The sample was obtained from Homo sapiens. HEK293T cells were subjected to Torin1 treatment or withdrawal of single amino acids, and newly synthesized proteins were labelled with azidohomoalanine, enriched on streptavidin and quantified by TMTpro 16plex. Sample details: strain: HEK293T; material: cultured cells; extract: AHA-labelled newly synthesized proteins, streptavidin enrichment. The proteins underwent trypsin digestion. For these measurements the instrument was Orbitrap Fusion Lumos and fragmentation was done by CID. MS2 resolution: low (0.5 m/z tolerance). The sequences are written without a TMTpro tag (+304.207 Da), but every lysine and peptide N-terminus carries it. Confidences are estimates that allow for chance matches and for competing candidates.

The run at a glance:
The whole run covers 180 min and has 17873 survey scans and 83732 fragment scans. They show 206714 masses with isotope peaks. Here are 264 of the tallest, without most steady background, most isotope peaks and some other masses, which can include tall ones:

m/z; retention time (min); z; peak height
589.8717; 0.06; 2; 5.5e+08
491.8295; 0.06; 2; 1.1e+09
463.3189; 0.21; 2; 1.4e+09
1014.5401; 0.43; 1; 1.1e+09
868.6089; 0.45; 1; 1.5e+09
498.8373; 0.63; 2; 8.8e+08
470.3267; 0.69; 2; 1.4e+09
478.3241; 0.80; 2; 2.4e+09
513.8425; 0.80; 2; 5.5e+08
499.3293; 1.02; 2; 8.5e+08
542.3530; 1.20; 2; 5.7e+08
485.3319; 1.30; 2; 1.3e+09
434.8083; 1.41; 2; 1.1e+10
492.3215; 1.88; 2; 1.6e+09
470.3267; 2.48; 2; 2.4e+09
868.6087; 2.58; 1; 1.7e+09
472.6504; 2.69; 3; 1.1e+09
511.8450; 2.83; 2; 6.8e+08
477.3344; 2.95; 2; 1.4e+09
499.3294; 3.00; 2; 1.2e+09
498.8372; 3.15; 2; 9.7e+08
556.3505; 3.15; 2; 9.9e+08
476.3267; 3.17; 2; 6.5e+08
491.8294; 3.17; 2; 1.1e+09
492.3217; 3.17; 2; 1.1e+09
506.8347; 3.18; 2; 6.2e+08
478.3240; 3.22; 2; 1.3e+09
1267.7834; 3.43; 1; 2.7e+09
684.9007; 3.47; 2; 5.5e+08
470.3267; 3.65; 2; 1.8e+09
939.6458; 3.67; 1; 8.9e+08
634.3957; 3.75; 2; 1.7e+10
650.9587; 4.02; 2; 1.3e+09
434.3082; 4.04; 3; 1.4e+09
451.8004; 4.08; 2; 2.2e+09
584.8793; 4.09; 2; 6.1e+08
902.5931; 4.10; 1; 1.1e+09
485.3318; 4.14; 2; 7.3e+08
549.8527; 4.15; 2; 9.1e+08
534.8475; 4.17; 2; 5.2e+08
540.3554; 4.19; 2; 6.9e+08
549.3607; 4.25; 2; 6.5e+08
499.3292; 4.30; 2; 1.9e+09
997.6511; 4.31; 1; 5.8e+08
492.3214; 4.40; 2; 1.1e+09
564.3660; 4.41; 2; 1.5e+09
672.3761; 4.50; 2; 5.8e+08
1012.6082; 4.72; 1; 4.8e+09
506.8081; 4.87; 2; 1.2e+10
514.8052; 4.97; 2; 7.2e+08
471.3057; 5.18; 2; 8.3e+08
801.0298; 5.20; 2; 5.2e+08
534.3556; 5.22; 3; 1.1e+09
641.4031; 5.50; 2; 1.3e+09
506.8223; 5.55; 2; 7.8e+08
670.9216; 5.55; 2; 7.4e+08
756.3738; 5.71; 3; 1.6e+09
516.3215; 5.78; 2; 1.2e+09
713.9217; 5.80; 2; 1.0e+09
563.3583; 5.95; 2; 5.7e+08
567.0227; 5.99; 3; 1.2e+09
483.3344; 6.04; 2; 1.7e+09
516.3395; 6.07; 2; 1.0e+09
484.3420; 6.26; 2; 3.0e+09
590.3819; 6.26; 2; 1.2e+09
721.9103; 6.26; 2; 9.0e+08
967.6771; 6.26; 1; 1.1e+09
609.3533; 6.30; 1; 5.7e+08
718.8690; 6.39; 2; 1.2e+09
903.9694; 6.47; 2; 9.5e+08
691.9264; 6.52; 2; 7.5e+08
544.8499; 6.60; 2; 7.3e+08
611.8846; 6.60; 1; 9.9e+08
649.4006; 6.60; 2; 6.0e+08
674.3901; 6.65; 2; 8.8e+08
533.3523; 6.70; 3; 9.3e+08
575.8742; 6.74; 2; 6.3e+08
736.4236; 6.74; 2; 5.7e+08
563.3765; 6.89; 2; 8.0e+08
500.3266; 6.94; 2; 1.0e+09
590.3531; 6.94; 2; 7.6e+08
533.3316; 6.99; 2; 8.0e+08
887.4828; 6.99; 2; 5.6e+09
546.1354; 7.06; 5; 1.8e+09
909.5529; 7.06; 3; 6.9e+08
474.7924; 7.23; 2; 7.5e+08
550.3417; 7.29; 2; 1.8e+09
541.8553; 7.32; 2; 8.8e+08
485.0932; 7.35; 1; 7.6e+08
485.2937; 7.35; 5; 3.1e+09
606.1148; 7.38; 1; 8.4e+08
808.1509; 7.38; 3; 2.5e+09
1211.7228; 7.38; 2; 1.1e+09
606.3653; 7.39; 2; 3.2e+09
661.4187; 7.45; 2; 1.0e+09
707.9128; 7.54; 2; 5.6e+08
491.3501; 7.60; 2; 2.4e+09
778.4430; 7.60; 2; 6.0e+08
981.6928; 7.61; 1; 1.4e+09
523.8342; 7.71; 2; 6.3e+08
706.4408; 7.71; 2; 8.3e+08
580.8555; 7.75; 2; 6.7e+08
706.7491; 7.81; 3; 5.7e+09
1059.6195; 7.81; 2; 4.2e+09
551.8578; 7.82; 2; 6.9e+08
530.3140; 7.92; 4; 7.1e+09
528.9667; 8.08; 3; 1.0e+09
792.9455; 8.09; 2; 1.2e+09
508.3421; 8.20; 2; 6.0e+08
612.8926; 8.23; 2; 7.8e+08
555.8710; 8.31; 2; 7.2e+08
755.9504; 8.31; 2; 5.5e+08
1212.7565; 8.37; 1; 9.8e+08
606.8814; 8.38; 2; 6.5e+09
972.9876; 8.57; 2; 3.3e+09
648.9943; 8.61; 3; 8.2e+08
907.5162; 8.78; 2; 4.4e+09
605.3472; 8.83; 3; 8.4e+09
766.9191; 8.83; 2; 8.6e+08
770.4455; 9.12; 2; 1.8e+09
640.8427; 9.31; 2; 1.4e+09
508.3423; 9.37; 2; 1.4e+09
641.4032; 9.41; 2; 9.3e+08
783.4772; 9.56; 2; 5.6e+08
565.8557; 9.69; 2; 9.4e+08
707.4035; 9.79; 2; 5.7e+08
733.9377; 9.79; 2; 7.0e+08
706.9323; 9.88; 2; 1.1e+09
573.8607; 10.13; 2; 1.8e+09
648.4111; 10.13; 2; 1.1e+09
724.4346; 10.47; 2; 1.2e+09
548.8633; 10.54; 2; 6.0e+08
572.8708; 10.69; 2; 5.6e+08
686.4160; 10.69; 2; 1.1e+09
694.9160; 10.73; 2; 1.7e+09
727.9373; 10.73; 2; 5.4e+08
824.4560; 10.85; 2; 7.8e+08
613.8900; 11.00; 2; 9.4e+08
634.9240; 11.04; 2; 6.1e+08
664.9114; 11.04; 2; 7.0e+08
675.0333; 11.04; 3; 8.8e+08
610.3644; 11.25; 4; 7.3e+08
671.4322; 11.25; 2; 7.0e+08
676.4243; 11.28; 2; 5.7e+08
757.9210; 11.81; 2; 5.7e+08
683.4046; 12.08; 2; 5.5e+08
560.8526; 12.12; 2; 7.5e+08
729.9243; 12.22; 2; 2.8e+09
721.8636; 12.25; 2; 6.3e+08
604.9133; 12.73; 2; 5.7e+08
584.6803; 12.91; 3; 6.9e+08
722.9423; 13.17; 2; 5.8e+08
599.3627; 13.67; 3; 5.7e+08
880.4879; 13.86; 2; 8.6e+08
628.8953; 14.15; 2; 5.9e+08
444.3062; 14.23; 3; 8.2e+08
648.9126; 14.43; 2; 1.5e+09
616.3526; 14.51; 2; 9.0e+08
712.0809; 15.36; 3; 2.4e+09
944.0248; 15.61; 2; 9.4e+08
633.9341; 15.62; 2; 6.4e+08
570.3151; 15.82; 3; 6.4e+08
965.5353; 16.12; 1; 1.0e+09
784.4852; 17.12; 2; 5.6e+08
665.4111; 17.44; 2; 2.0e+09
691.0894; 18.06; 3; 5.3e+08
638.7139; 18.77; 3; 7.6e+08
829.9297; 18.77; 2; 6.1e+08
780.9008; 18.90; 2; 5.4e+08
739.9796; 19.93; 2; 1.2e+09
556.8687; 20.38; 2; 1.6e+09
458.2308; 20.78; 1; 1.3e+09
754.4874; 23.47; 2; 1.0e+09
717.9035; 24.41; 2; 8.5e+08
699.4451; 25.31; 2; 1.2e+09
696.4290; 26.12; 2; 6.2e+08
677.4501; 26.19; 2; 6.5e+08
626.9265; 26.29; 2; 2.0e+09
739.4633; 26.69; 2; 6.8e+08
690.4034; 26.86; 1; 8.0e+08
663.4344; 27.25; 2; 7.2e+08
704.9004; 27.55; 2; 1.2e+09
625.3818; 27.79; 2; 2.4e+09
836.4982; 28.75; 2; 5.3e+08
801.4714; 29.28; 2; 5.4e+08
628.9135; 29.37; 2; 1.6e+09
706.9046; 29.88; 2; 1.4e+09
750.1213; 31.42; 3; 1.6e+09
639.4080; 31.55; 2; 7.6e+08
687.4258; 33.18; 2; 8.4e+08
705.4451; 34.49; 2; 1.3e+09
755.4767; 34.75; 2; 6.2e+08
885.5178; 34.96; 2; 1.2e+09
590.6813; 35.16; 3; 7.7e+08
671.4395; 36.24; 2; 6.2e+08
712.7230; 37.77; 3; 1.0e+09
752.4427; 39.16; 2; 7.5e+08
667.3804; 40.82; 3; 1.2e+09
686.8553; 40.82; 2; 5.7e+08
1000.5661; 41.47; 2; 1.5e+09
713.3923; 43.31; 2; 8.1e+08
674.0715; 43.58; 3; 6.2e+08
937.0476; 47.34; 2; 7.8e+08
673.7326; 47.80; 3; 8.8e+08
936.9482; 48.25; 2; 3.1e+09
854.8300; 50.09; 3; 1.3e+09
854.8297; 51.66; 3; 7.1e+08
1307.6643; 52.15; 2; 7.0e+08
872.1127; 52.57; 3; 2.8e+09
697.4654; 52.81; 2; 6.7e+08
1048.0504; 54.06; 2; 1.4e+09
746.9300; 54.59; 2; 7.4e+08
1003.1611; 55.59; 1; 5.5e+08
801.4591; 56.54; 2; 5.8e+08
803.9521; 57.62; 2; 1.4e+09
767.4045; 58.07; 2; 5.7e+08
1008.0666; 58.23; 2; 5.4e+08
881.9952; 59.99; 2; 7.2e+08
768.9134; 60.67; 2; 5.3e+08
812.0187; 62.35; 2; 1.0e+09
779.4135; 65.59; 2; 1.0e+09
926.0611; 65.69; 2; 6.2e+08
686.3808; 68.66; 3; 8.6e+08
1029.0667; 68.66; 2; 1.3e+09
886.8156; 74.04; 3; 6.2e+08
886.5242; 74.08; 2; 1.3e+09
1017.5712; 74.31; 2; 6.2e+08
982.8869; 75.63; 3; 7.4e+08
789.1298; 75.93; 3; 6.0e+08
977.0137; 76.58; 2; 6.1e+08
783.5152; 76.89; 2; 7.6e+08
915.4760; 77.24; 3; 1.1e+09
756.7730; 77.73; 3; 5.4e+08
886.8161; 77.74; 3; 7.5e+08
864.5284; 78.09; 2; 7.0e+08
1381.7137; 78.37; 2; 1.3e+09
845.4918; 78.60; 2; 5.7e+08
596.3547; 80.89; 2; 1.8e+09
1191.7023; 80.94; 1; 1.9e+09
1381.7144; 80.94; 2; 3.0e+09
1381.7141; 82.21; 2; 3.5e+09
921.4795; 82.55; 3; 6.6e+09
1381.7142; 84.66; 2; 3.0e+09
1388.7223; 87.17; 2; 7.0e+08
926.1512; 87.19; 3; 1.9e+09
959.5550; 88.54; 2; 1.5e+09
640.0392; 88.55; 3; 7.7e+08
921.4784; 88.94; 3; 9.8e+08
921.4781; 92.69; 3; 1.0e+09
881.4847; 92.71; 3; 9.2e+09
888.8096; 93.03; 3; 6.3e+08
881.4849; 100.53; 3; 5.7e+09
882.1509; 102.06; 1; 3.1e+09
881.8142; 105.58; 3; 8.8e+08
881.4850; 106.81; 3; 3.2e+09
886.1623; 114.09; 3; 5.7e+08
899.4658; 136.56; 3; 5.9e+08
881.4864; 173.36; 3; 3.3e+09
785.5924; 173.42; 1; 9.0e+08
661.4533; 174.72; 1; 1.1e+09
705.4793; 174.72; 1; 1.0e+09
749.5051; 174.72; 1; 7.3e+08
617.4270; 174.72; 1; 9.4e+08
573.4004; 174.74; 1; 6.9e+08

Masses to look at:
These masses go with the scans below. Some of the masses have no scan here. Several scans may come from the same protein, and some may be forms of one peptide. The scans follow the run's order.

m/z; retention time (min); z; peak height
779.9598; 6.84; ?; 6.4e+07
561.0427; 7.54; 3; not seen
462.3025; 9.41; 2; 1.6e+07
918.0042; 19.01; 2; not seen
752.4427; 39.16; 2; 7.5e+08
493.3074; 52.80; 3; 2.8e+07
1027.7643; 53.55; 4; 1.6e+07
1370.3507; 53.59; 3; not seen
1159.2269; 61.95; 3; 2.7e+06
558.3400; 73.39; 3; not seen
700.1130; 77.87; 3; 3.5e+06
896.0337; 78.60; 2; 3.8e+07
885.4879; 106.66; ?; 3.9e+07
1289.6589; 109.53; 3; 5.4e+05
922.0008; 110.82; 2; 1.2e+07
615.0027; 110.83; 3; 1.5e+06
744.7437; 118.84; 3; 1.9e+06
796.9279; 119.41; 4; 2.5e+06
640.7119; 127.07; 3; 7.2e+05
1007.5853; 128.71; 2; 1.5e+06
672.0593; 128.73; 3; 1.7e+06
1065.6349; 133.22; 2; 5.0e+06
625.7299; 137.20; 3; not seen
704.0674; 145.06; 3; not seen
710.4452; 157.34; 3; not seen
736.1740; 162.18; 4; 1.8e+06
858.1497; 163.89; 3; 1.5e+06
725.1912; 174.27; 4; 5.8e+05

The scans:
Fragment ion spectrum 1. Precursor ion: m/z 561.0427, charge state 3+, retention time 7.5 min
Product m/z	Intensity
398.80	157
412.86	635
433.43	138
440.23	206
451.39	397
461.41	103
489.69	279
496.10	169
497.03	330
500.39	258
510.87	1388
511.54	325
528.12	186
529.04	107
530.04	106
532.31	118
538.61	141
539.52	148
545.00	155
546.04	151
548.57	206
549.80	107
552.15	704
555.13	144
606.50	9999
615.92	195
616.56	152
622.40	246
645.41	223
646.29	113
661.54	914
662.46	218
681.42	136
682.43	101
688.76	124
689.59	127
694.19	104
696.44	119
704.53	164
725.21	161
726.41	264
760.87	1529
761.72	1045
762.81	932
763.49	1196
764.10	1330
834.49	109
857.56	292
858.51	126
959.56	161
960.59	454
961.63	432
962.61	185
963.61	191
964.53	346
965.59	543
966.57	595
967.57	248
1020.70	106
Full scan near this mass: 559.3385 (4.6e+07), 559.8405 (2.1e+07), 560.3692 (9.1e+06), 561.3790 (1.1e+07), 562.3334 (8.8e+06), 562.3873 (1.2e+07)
Labelled peaks:
y1+ 451.39
y3+ 661.54
y4+ 760.87
y5+ 857.56
y6++ 645.41
b2++ 412.86
b4++ 510.87
y3+ iso1 662.46
y5+ iso1 858.51
Interpretation: SKPVPLK
ID confidence: high
Other contenders: none in contention

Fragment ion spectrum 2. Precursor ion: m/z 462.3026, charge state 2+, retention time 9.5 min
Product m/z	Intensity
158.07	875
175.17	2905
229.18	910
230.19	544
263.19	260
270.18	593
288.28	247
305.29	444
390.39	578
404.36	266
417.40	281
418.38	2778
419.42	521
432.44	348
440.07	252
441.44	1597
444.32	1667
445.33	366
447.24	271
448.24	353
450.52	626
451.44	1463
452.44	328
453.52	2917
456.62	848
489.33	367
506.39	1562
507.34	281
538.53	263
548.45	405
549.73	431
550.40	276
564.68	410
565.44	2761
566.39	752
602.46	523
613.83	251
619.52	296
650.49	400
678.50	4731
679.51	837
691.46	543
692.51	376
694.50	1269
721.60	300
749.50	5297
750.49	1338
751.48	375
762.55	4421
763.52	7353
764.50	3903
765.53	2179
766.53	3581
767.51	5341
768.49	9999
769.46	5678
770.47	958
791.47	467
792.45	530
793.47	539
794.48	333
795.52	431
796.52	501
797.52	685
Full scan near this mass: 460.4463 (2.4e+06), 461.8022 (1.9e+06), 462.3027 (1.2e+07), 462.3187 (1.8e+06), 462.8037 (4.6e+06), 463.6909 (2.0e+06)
Labelled peaks: -
Interpretation: none found

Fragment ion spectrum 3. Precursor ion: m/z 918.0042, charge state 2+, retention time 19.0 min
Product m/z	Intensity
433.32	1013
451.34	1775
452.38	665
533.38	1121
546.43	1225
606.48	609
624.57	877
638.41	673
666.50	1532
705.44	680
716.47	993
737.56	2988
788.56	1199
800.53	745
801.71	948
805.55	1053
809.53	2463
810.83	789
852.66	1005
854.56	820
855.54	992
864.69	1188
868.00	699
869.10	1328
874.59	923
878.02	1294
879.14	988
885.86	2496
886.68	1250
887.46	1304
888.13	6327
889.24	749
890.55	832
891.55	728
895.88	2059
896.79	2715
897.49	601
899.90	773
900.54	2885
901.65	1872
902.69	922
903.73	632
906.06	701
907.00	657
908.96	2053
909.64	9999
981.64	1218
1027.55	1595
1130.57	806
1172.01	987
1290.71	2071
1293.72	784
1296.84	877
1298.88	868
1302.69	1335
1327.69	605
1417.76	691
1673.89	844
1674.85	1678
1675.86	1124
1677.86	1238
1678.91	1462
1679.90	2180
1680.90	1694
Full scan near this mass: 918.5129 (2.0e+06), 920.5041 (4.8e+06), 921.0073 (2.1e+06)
Labelled peaks:
y1+ 451.34
y4+ 737.56
y9+ 1302.69
y10+ 1417.76
b2+ 533.38
b9+ 1327.69
y1-H2O+ 433.32
prec-H2O++ 908.96
y1+ iso1 452.38
Interpretation: LDFSTTETQGK
ID confidence: very high
Other contenders: none in contention

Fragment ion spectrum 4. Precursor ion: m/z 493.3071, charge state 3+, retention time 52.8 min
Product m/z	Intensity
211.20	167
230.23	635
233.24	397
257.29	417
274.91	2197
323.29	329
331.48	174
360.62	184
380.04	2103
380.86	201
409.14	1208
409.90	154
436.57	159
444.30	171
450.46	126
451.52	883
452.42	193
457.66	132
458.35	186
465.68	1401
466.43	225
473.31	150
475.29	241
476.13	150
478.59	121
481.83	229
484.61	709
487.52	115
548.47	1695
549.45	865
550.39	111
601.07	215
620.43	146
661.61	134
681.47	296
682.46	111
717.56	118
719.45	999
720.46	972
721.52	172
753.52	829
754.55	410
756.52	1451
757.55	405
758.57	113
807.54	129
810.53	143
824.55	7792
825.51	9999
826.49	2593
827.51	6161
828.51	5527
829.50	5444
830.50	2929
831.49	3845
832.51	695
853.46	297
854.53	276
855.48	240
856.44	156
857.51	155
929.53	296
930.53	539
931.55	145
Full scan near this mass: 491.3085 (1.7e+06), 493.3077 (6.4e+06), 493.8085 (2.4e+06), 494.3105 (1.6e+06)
Labelled peaks:
y1+ 451.52
y2+ 548.47
y2++ 274.91
y6+ 929.53
b4+ 719.45
b5++ 409.14
b6+ 930.53
y6++ or b6++ 465.68
y1+ iso1 452.42
b6+ iso1 931.55
Interpretation: PFAVPNPK
ID confidence: low
Other contenders: WEVPLPK at M+1 (very low)
More than one peptide fits the precursor and some of the fragments.

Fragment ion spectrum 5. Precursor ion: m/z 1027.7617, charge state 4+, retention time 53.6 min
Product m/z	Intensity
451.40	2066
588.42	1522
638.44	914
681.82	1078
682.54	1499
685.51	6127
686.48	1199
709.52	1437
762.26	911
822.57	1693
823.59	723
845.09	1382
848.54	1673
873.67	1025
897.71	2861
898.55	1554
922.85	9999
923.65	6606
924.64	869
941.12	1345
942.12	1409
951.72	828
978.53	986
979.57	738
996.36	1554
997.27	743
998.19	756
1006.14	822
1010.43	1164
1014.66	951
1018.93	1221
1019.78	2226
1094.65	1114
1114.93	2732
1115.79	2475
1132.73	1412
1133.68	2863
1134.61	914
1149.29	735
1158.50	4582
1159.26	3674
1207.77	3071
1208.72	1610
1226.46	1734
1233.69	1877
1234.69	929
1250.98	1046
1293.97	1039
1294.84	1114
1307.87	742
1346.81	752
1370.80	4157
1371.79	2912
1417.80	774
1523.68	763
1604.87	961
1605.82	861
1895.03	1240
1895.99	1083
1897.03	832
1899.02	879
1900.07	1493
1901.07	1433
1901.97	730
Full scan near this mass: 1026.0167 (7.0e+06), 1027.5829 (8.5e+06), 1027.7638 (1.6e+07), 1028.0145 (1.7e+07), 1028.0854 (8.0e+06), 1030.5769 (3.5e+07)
Labelled peaks:
y8+ 978.53
y16++ 897.71
y17++ 941.12
b7+ 1233.69
b8++ 681.82
b13++ 922.85
b15++ 1014.66
b17++ 1114.93
b18++ 1158.50
b21++ 1293.97
b18-H2O++ 1149.29
y8+ iso1 979.57
b7+ iso1 1234.69
Interpretation: EAKPGAAEPEVGVPSSLSPSSPSSSWTETDVEER
ID confidence: high
Other contenders: none in contention

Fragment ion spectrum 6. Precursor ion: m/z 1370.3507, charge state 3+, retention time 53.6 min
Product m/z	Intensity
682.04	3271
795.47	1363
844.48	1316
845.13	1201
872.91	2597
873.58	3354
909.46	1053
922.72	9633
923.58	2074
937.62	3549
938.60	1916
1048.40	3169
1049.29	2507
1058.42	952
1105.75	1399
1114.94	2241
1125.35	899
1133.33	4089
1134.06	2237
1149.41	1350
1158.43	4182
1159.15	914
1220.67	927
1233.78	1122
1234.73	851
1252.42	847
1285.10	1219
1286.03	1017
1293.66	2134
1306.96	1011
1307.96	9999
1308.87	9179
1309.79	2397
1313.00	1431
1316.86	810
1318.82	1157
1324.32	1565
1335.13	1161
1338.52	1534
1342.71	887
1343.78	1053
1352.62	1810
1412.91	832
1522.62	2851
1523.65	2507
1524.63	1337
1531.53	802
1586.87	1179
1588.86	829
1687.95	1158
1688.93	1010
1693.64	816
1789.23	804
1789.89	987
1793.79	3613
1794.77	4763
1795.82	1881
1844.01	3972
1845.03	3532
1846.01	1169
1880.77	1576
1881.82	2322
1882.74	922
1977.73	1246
Labelled peaks:
y11+ 1338.52
y13+ 1522.62
y16+ 1793.79
y17+ 1880.77
y21++ 1133.33
b3+ 937.62
b7+ 1233.78
b8++ 682.04
b10+ 1588.86
b11+ 1687.95
b11++ 844.48
b12++ 872.91
b13+ 1844.01
b13++ 922.72
b16++ 1058.42
b17++ 1114.94
b18++ 1158.43
b21++ 1293.66
b22++ 1342.71
b30++ 1789.23
b17-H2O++ 1105.75
a3+ 909.46
b3+ iso1 938.60
b7+ iso1 1234.73
y13+ iso1 1523.65
b11+ iso1 1688.93
y16+ iso1 1794.77
b13+ iso1 1845.03
Interpretation: EAKPGAAEPEVGVPSSLSPSSPSSSWTETDVEER at M+1
ID confidence: high
Other contenders: none in contention

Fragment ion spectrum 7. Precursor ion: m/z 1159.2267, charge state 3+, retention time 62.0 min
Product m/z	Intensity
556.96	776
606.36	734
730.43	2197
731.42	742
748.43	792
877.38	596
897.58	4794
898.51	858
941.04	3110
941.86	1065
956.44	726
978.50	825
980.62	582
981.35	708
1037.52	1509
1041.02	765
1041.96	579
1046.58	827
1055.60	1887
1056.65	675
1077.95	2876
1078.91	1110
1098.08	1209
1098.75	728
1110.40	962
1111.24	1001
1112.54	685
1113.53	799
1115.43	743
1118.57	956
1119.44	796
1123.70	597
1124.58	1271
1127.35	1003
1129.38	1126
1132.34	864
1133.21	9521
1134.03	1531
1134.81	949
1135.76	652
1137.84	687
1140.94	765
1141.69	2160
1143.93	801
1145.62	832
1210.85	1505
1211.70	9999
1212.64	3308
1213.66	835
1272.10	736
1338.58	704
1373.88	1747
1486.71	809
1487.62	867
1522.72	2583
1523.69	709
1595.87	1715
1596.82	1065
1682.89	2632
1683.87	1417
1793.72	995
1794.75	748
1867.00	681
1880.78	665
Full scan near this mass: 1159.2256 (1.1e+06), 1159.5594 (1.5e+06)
Against scan 5, the neutral mass is about 632.36 Da lighter. Shared peaks include that scan's y8+, y16++ and y17++. Moved by the same mass, divided by the ion's charge: that scan's b13++ to 606.36 (b10++ here).
Labelled peaks:
y6+ 748.43
y7+ 877.38
y8+ 978.50
y11+ 1338.58
y13+ 1522.72
y16+ 1793.72
y16++ 897.58
y17+ 1880.78
y17++ 941.04
y19++ 1041.02
y21++ 1133.21
y26++ 1373.88
b5+ 730.43
b7+ 956.44
b8+ 1055.60
b9+ 1112.54
b9++ 556.96
b10+ 1211.70
b10++ 606.36
b14+ 1595.87
b15+ 1682.89
b17+ 1867.00
b8-H2O+ 1037.52
b8+ iso1 1056.65
b10+ iso1 1212.64
y13+ iso1 1523.69
b14+ iso1 1596.82
b15+ iso1 1683.87
y16+ iso1 1794.75
Interpretation: PGAAEPEVGVPSSLSPSSPSSSWTETDVEER
ID confidence: high
Other contenders: none in contention

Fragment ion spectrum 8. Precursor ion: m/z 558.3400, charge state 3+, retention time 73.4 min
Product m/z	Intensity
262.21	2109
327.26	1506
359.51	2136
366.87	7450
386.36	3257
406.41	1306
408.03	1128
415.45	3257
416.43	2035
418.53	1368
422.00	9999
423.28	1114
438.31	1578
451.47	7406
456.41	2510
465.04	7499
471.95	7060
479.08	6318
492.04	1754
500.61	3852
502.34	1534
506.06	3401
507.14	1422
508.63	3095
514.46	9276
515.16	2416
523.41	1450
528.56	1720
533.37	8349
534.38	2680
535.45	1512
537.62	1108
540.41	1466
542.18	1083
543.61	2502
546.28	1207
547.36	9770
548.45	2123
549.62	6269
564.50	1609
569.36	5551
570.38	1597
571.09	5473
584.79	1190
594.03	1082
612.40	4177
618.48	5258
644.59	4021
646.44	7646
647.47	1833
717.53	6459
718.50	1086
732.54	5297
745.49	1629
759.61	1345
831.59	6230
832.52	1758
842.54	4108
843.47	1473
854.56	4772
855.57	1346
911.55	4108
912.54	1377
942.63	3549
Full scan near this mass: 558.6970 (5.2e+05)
Labelled peaks:
y3+ 386.36
y4+ 533.37
y5+ 646.44
y6+ 745.49
y7+ 842.54
y7++ 422.00
y8++ 479.08
y9++ 528.56
y10++ 584.79
b3+ 618.48
b4+ 717.53
b5+ 831.59
b6++ 465.04
b7++ 514.46
b8++ 571.09
b9++ 644.59
y4+ iso1 534.38
y5+ iso1 647.47
b4+ iso1 718.50
b5+ iso1 832.52
y7+ iso1 843.47
Interpretation: SLLVNPVLFPNR
ID confidence: very high
Other contenders: none in contention

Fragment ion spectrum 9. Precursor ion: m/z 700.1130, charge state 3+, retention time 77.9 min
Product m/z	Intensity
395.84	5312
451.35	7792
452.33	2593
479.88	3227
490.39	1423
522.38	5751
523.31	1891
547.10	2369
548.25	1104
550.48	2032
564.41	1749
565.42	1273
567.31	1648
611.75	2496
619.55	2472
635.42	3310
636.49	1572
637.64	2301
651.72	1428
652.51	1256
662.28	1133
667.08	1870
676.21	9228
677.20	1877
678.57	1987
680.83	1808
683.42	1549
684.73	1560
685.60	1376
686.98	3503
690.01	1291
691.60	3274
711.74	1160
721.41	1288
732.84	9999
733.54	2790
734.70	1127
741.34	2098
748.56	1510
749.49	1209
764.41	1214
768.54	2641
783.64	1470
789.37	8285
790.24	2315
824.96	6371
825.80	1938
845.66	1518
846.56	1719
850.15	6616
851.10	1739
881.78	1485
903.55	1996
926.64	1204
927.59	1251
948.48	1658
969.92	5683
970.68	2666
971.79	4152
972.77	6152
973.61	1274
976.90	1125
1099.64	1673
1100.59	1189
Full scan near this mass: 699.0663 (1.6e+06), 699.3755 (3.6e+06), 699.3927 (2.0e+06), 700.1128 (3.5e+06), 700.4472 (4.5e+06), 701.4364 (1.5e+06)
Labelled peaks:
y1+ 451.35
y2+ 522.38
y3+ 635.42
y4+ 748.56
b3++ 490.39
b4++ 547.10
b5++ 611.75
b6++ 676.21
b7++ 732.84
b8++ 789.37
b9++ 824.96
y1+ iso1 452.33
y2+ iso1 523.31
y3+ iso1 636.49
Interpretation: KELIEELIAK
ID confidence: very high
Other contenders: none in contention

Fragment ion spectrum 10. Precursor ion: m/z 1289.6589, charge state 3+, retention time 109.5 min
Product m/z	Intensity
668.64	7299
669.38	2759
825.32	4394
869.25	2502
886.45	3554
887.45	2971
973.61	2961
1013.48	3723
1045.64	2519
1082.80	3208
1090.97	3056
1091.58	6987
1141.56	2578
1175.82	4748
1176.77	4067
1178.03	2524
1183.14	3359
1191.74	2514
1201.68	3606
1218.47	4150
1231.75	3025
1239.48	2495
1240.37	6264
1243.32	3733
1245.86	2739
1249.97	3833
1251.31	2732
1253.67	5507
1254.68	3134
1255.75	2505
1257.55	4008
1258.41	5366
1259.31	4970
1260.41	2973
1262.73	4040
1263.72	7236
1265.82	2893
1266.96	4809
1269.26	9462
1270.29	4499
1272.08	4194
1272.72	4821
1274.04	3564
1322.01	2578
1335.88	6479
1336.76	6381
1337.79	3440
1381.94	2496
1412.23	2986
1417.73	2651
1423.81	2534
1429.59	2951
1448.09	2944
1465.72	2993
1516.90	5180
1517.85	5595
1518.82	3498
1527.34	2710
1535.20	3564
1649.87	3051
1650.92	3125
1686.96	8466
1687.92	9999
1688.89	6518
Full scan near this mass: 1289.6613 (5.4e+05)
Labelled peaks:
y8+ 886.45
y9+ 973.61
y11+ 1141.56
y13+ 1335.88
y21++ 1090.97
y23++ 1175.82
b10+ 1417.73
b11+ 1516.90
b13+ 1686.96
y13+ iso1 1336.76
b11+ iso1 1517.85
b13+ iso1 1687.92
Interpretation: QVVSVVQDEEVGLPFEASPESPPPASPDGVTEIR at M+1
ID confidence: very low
Other contenders: Q[Deamidated]VVSVVQDEEVGLPFEASPESPPPASPDGVTEIR (very low)

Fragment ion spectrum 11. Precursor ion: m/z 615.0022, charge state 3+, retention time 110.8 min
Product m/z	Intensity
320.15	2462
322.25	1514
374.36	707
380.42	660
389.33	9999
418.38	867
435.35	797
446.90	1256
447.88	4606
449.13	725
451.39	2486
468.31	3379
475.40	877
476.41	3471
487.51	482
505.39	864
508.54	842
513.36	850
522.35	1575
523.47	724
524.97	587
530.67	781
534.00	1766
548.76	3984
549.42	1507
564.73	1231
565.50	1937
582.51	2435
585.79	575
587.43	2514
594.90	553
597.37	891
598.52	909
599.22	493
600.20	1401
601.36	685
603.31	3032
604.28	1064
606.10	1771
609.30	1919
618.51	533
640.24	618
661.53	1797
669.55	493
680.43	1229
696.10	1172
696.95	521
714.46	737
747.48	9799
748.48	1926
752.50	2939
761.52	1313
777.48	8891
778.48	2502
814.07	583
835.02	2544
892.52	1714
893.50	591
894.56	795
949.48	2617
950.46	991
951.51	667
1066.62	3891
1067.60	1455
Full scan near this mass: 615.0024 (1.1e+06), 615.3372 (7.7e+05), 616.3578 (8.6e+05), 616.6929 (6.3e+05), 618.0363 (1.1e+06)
Labelled peaks:
y2+ 322.25
y3+ 435.35
y4+ 522.35
y6+ 680.43
y7+ 777.48
y7++ 389.33
y8+ 892.52
y8++ 446.90
y9+ 949.48
y9++ 475.40
y10++ 548.76
b1+ 418.38
b2+ 505.39
b3+ 618.51
b4+ 747.48
b5+ 894.56
b5++ 447.88
b6++ 476.41
b7+ 1066.62
b7++ 534.00
b8++ 582.51
b12++ 761.52
b13++ 835.02
y7-H2O++ 380.42
b7-H2O++ 524.97
b11-H2O++ 696.10
b12-H2O++ 752.50
y4+ iso1 523.47
b4+ iso1 748.48
y7+ iso1 778.48
y8+ iso1 893.50
y9+ iso1 950.46
b7+ iso1 1067.60
Interpretation: LSLEFGDPASSLFR
ID confidence: very high
Other contenders: none in contention

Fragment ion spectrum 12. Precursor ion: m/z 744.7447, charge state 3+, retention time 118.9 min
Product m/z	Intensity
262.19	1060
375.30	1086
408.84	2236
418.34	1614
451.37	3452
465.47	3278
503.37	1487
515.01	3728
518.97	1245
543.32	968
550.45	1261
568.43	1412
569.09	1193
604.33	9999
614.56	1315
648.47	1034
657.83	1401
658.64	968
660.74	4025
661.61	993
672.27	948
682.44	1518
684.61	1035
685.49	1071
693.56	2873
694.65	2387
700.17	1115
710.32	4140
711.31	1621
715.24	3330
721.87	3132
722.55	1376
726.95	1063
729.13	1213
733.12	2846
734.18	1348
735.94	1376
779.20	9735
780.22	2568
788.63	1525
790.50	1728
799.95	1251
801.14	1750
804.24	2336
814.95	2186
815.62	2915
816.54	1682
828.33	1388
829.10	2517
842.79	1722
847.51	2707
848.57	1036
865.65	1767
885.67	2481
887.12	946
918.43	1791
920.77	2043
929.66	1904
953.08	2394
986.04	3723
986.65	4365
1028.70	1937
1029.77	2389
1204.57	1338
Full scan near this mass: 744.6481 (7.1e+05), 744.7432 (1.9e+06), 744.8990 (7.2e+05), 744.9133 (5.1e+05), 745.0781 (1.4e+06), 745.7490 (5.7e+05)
Labelled peaks:
y2+ 262.19
y3+ 375.30
y4+ 503.37
y5+ 604.33
y6+ 790.50
y7+ 847.51
y8+ 918.43
y11+ 1204.57
b1+ 418.34
b3+ 614.56
b6++ 465.47
b7+ 1028.70
b10++ 657.83
b11++ 693.56
b12++ 721.87
b13++ 814.95
b14++ 865.65
b16++ 986.04
b17++ 1029.77
b11-H2O++ 684.61
b7++ or b2+ 515.01
b6+ or b15++ 929.66
y7+ iso1 848.57
Interpretation: IPVMALVGNDAGWTQISR
ID confidence: very high
Other contenders: none in contention

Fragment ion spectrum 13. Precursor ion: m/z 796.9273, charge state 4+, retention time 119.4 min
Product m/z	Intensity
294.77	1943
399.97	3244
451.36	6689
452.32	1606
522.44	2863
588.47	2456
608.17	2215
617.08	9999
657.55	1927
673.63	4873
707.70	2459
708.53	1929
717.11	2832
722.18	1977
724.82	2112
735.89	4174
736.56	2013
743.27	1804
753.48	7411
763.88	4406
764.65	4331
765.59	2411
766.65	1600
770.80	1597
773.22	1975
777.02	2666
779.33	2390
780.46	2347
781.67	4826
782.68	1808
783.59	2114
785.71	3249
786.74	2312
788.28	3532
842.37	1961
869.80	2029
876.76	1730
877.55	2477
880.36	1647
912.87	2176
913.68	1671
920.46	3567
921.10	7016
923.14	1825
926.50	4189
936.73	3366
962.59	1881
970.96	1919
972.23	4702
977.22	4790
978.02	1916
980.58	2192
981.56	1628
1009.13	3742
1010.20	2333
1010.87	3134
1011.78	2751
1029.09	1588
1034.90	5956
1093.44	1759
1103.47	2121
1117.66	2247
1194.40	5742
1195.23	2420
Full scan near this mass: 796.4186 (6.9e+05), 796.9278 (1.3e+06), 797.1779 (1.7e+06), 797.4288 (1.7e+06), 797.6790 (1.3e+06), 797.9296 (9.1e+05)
Labelled peaks:
y1+ 451.36
y2+ 588.47
y2++ 294.77
y4++ 399.97
y9++ 657.55
y10++ 722.18
y13++ 920.46
y14++ 977.22
y15++ 1034.90
y16++ 1103.47
y16+++ 735.89
b6+ 980.58
b7+ 1117.66
b8++ 617.08
b9++ 673.63
b10++ 717.11
b13++ 936.73
b14++ 972.23
b16++ 1093.44
b18++ 1194.40
b6-H2O+ 962.59
b6+ iso1 981.56
Interpretation: FSLLSQHDISFYEALESDPLHK
ID confidence: very high
Other contenders: none in contention

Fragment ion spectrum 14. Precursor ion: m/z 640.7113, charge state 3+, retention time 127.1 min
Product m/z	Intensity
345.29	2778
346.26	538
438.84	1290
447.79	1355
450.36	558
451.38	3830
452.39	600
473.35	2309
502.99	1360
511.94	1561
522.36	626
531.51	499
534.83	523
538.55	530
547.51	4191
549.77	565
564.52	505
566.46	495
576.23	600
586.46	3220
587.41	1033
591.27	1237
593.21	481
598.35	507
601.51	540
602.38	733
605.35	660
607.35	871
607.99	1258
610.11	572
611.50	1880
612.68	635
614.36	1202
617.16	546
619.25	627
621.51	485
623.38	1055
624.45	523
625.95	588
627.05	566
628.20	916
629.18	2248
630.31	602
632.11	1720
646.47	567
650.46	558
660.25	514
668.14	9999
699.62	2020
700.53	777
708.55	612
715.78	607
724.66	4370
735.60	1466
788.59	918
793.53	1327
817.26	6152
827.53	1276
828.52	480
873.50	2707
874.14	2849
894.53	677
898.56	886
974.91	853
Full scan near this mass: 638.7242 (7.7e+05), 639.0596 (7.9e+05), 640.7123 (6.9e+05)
Labelled peaks:
y3+ 345.29
y4+ 473.35
y5+ 586.46
y6+ 699.62
y7+ 827.53
y8+ 898.56
y10++ 564.52
b2+ 531.51
b3+ 646.47
b4+ 793.53
b5+ 894.53
b7++ 547.51
b8++ 611.50
b9++ 668.14
b10++ 724.66
b11++ 788.59
b12++ 817.26
b13++ 873.50
y5+ iso1 587.41
y6+ iso1 700.53
y7+ iso1 828.52
Interpretation: LLDFTQAQILQGLR
ID confidence: very high
Other contenders: none in contention

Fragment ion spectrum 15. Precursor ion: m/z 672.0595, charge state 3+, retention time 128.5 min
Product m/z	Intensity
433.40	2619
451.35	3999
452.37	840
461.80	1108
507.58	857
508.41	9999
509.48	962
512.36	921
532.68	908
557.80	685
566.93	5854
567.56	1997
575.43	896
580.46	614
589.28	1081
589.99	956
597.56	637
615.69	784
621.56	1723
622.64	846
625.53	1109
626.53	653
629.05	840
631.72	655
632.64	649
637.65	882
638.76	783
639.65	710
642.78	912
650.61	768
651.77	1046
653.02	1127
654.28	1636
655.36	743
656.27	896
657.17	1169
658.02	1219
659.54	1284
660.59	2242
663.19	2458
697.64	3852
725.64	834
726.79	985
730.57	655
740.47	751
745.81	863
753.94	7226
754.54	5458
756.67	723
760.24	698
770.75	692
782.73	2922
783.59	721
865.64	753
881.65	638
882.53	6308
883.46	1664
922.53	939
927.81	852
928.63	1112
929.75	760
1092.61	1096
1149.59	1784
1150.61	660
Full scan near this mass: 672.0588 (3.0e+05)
Labelled peaks:
y1+ 451.35
y2+ 508.41
y3+ 621.56
y5+ 865.64
y6+ 922.53
y6++ 461.80
y8++ 566.93
b4+ 882.53
b6+ 1092.61
b7+ 1149.59
b7++ 575.43
b9++ 697.64
b10++ 753.94
b11++ 782.73
y5++ or y1-H2O+ 433.40
y1+ iso1 452.37
y2+ iso1 509.48
y3+ iso1 622.64
b4+ iso1 883.46
b7+ iso1 1150.61
Interpretation: WEYVPLGPFLGK
ID confidence: very high
Other contenders: none in contention

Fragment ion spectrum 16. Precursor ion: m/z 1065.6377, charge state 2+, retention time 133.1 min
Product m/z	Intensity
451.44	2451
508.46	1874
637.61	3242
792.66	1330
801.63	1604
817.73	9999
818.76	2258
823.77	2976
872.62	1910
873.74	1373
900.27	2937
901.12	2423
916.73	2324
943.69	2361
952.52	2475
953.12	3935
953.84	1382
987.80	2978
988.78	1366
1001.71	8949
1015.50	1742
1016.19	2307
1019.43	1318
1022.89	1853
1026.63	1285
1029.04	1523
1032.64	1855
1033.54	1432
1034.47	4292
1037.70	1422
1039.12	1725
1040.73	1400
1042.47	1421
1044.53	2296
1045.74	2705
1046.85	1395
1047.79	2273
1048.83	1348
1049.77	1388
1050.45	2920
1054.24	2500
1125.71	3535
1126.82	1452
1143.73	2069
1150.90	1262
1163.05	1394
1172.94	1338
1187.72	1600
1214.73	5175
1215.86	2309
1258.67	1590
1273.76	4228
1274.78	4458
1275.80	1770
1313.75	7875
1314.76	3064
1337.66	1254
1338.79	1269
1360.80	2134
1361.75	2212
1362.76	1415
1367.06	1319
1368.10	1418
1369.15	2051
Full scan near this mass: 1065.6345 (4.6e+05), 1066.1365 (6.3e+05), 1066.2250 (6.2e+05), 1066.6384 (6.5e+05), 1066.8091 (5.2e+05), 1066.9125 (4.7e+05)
Labelled peaks:
y1+ 451.44
y2+ 508.46
y5+ 817.73
y6+ 916.73
y7+ 987.80
y9+ 1187.72
b3+ 801.63
b4+ 872.62
b5+ 943.69
b6+ 1044.53
b7+ 1143.73
b8+ 1214.73
b9+ 1313.75
b6-H2O+ 1026.63
b7-H2O+ 1125.71
y5+ iso1 818.76
b4+ iso1 873.74
y7+ iso1 988.78
b7-H2O+ iso1 1126.82
b8+ iso1 1215.86
b9+ iso1 1314.76
Interpretation: YWFAATVAVPLVGK
ID confidence: high
Other contenders: none in contention

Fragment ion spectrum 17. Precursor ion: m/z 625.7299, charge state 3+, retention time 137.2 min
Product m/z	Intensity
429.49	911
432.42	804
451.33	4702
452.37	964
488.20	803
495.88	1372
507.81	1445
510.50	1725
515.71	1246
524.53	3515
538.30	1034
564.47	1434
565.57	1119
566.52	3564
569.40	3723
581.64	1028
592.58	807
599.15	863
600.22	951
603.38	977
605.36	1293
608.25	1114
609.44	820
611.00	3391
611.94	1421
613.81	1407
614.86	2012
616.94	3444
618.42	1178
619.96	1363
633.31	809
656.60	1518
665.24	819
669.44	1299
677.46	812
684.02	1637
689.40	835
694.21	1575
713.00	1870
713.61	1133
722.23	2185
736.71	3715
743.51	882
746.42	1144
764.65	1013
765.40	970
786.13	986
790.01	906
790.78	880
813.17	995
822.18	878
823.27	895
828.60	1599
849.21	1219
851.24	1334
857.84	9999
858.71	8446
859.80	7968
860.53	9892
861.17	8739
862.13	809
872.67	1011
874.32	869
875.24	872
Labelled peaks: -
Interpretation: no confident match

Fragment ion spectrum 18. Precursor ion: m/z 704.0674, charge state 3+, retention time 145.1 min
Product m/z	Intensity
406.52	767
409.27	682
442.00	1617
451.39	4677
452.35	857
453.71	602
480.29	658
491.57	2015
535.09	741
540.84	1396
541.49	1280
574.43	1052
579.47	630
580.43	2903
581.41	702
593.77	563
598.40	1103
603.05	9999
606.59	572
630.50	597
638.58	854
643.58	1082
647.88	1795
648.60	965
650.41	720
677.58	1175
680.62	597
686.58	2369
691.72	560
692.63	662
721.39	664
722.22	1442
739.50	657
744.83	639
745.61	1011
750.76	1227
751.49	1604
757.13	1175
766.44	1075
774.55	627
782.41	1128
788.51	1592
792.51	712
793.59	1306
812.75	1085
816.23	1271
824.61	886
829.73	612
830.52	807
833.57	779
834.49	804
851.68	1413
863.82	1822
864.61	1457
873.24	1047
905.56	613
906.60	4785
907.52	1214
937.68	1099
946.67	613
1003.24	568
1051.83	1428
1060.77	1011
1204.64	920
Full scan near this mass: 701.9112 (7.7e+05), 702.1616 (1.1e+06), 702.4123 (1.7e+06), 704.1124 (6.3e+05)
Labelled peaks:
y3+ 409.27
y4+ 480.29
y5+ 579.47
y6+ 650.41
y11+ 1204.64
y11++ 603.05
b3+ 680.62
b4+ 793.59
b5+ 906.60
b11++ 766.44
b12++ 816.23
b13++ 851.68
y7-H2O+ 745.61
b10-H2O++ 722.22
b5+ iso1 907.52
Interpretation: FLDLIPQDTLAVASFR
ID confidence: very high
Other contenders: none in contention

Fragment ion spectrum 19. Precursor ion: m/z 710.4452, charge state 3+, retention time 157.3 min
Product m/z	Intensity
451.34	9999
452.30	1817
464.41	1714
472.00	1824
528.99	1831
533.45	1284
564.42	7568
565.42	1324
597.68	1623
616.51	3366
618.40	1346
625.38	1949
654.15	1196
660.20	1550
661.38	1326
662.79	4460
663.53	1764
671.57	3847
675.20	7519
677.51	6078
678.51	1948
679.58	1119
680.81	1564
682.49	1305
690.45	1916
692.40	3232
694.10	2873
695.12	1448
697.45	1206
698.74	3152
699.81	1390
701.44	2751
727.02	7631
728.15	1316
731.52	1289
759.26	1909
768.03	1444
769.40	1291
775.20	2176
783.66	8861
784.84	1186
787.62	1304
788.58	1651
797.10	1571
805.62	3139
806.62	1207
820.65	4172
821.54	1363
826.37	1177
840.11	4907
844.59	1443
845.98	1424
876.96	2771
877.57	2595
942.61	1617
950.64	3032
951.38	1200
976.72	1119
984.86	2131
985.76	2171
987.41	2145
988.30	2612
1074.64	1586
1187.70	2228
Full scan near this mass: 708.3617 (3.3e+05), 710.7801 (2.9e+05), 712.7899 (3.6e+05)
Labelled peaks:
y1+ 451.34
y2+ 564.42
y3+ 677.51
y4+ 805.62
y5+ 942.61
y5++ 472.00
b3+ 618.40
b4+ 731.52
b5+ 844.59
b7+ 1074.64
b8+ 1187.70
b9++ 662.79
b10++ 727.02
b11++ 783.66
b12++ 840.11
y4-NH3+ 788.58
b6-H2O++ 464.41
y1+ iso1 452.30
y2+ iso1 565.42
y3+ iso1 678.51
y4+ iso1 806.62
Interpretation: IAELLTELHQLIK
ID confidence: very high
Other contenders: none in contention

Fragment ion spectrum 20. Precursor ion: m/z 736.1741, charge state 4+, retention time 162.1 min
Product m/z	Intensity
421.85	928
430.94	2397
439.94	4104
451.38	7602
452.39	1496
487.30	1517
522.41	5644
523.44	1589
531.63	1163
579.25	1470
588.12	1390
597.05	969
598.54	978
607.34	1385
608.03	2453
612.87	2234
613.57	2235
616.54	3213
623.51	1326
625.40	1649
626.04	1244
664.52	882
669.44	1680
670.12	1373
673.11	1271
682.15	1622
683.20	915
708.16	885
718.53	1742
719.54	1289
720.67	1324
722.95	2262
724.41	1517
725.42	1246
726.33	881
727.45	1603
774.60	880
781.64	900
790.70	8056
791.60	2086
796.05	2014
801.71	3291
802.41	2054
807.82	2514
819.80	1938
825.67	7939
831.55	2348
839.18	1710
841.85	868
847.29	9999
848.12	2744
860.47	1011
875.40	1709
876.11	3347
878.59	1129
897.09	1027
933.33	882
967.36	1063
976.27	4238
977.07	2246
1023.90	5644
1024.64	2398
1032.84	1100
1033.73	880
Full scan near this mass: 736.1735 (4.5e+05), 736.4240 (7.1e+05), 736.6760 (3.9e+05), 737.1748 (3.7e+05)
Labelled peaks:
y1+ 451.38
y2+ 522.41
y3+ 623.51
y4+ 724.41
y6+ 878.59
y6++ 439.94
y11++ 682.15
b11++ 790.70
b12++ 847.29
b15++ 976.27
b16++ 1032.84
b16-H2O++ 1023.90
y5+ or b11-H2O++ 781.64
y1+ iso1 452.39
y2+ iso1 523.44
Interpretation: ILTSVDQYLELIGNSLPGTTAK
ID confidence: very high
Other contenders: none in contention

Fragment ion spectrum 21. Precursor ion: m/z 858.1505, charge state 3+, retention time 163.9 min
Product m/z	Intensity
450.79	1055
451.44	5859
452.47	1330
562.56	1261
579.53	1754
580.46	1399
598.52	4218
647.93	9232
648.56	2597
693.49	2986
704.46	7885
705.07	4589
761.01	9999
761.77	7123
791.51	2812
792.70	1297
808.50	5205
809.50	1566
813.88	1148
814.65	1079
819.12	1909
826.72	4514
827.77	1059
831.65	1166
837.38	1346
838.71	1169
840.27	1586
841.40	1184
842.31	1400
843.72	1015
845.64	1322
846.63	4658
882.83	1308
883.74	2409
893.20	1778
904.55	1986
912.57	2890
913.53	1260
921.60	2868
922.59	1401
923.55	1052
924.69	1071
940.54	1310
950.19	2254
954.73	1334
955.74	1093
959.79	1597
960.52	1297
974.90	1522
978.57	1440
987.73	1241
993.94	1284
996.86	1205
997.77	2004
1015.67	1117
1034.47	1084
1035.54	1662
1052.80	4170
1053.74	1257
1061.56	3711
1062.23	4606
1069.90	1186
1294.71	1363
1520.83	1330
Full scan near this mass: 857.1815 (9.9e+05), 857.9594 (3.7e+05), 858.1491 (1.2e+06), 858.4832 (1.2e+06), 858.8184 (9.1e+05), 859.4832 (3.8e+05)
Labelled peaks:
y1+ 451.44
y2+ 579.53
y3+ 693.49
y4+ 808.50
y5+ 921.60
b5+ 912.57
b8++ 598.52
b9+ 1294.71
b9++ 647.93
b10++ 704.46
b11+ 1520.83
b11++ 761.01
b12++ 826.72
b14++ 940.54
b15++ 997.77
b16++ 1061.56
y4-NH3+ 791.51
y13++ or y5-NH3+ 904.55
b16-H2O++ or y6+ 1052.80
y1+ iso1 452.47
y4-NH3+ iso1 792.70
y4+ iso1 809.50
b5+ iso1 913.53
y5+ iso1 922.59
Interpretation: IAEFFPDAVLIMLDNQK
ID confidence: very high
Other contenders: none in contention

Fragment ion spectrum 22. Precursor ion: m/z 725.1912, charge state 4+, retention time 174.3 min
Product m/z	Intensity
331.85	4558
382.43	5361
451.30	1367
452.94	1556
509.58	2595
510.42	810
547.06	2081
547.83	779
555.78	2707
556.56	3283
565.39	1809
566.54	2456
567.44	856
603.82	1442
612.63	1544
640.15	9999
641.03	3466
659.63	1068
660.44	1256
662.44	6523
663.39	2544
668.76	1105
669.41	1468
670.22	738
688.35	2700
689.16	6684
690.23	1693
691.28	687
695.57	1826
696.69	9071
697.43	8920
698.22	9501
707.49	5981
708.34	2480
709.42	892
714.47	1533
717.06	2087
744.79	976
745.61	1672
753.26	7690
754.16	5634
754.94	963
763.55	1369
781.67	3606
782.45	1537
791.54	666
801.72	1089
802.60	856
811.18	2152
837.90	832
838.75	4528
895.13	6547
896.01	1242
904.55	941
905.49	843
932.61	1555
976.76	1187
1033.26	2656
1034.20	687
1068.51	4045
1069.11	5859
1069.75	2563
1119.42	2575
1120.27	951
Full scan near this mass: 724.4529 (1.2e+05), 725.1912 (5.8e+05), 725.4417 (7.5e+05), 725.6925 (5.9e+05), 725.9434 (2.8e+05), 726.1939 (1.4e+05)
Labelled peaks:
y1+ 451.30
y4+ 763.55
y4++ 382.43
y7++ 555.78
y8++ 612.63
y10++ 697.43
b4+ 791.54
b5+ 904.55
b10++ 753.26
b11++ 781.67
b12++ 837.90
b16++ 1068.51
y3++ or b3++ 331.85
y2+ or b2+ 565.39
y3+ or b3+ 662.44
Interpretation: FIPELINFLLGILYIATPNK
ID confidence: very high
Other contenders: none in contention

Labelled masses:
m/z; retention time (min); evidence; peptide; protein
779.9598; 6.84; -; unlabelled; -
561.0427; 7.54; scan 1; SKPVPLK; NOP14
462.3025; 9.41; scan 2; unlabelled; -
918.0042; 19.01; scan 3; LDFSTTETQGK; ATR
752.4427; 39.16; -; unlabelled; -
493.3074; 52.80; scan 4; PFAVPNPK (only a guess); FAH, if the peptide is right
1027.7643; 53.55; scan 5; EAKPGAAEPEVGVPSSLSPSSPSSSWTETDVEER; PDE12
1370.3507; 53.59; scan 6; EAKPGAAEPEVGVPSSLSPSSPSSSWTETDVEER at M+1; PDE12
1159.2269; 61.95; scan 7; PGAAEPEVGVPSSLSPSSPSSSWTETDVEER; PDE12
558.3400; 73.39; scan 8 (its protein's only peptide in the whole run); SLLVNPVLFPNR; TMEM70 (rests on one peptide)
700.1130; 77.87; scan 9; KELIEELIAK; NOP14
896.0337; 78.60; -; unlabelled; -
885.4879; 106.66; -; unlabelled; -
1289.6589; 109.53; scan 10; QVVSVVQDEEVGLPFEASPESPPPASPDGVTEIR at M+1 (only a guess); NIBAN2, if the peptide is right
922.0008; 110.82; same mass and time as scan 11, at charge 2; LSLEFGDPASSLFR; PDE12
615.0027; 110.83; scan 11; LSLEFGDPASSLFR; PDE12
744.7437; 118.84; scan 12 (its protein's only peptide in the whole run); IPVMALVGNDAGWTQISR; ILVBL (rests on one peptide)
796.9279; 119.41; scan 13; FSLLSQHDISFYEALESDPLHK; PDE12
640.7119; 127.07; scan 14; LLDFTQAQILQGLR; NBAS
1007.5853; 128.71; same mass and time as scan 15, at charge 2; WEYVPLGPFLGK; FAH
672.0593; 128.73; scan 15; WEYVPLGPFLGK; FAH
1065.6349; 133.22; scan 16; YWFAATVAVPLVGK; DERL1
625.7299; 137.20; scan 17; unlabelled; -
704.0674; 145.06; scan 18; FLDLIPQDTLAVASFR; ATR
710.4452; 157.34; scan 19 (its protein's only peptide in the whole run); IAELLTELHQLIK; SGF29 (rests on one peptide)
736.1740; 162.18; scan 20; ILTSVDQYLELIGNSLPGTTAK; NIBAN2
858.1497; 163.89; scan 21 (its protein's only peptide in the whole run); IAEFFPDAVLIMLDNQK; EMC9 (rests on one peptide)
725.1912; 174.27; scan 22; FIPELINFLLGILYIATPNK; NOP14

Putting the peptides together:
- Scans 1, 9 and 22: 3 peptides of Nucleolar protein 14 (NOP14, P78316). These scans cover residues 190-199, 608-627 and 758-764 of its 857 residues.
- Scans 3 and 18: 2 peptides of Serine/threonine-protein kinase ATR (ATR, Q13535). These scans cover residues 1369-1379 and 1632-1647 of its 2644 residues.
- Scans 5, 6, 7, 11 and 13: 4 peptides of 2',5'-phosphodiesterase 12 (PDE12, Q6L8Q7). These scans cover residues 183-196, 200-233 and 391-412 of its 609 residues.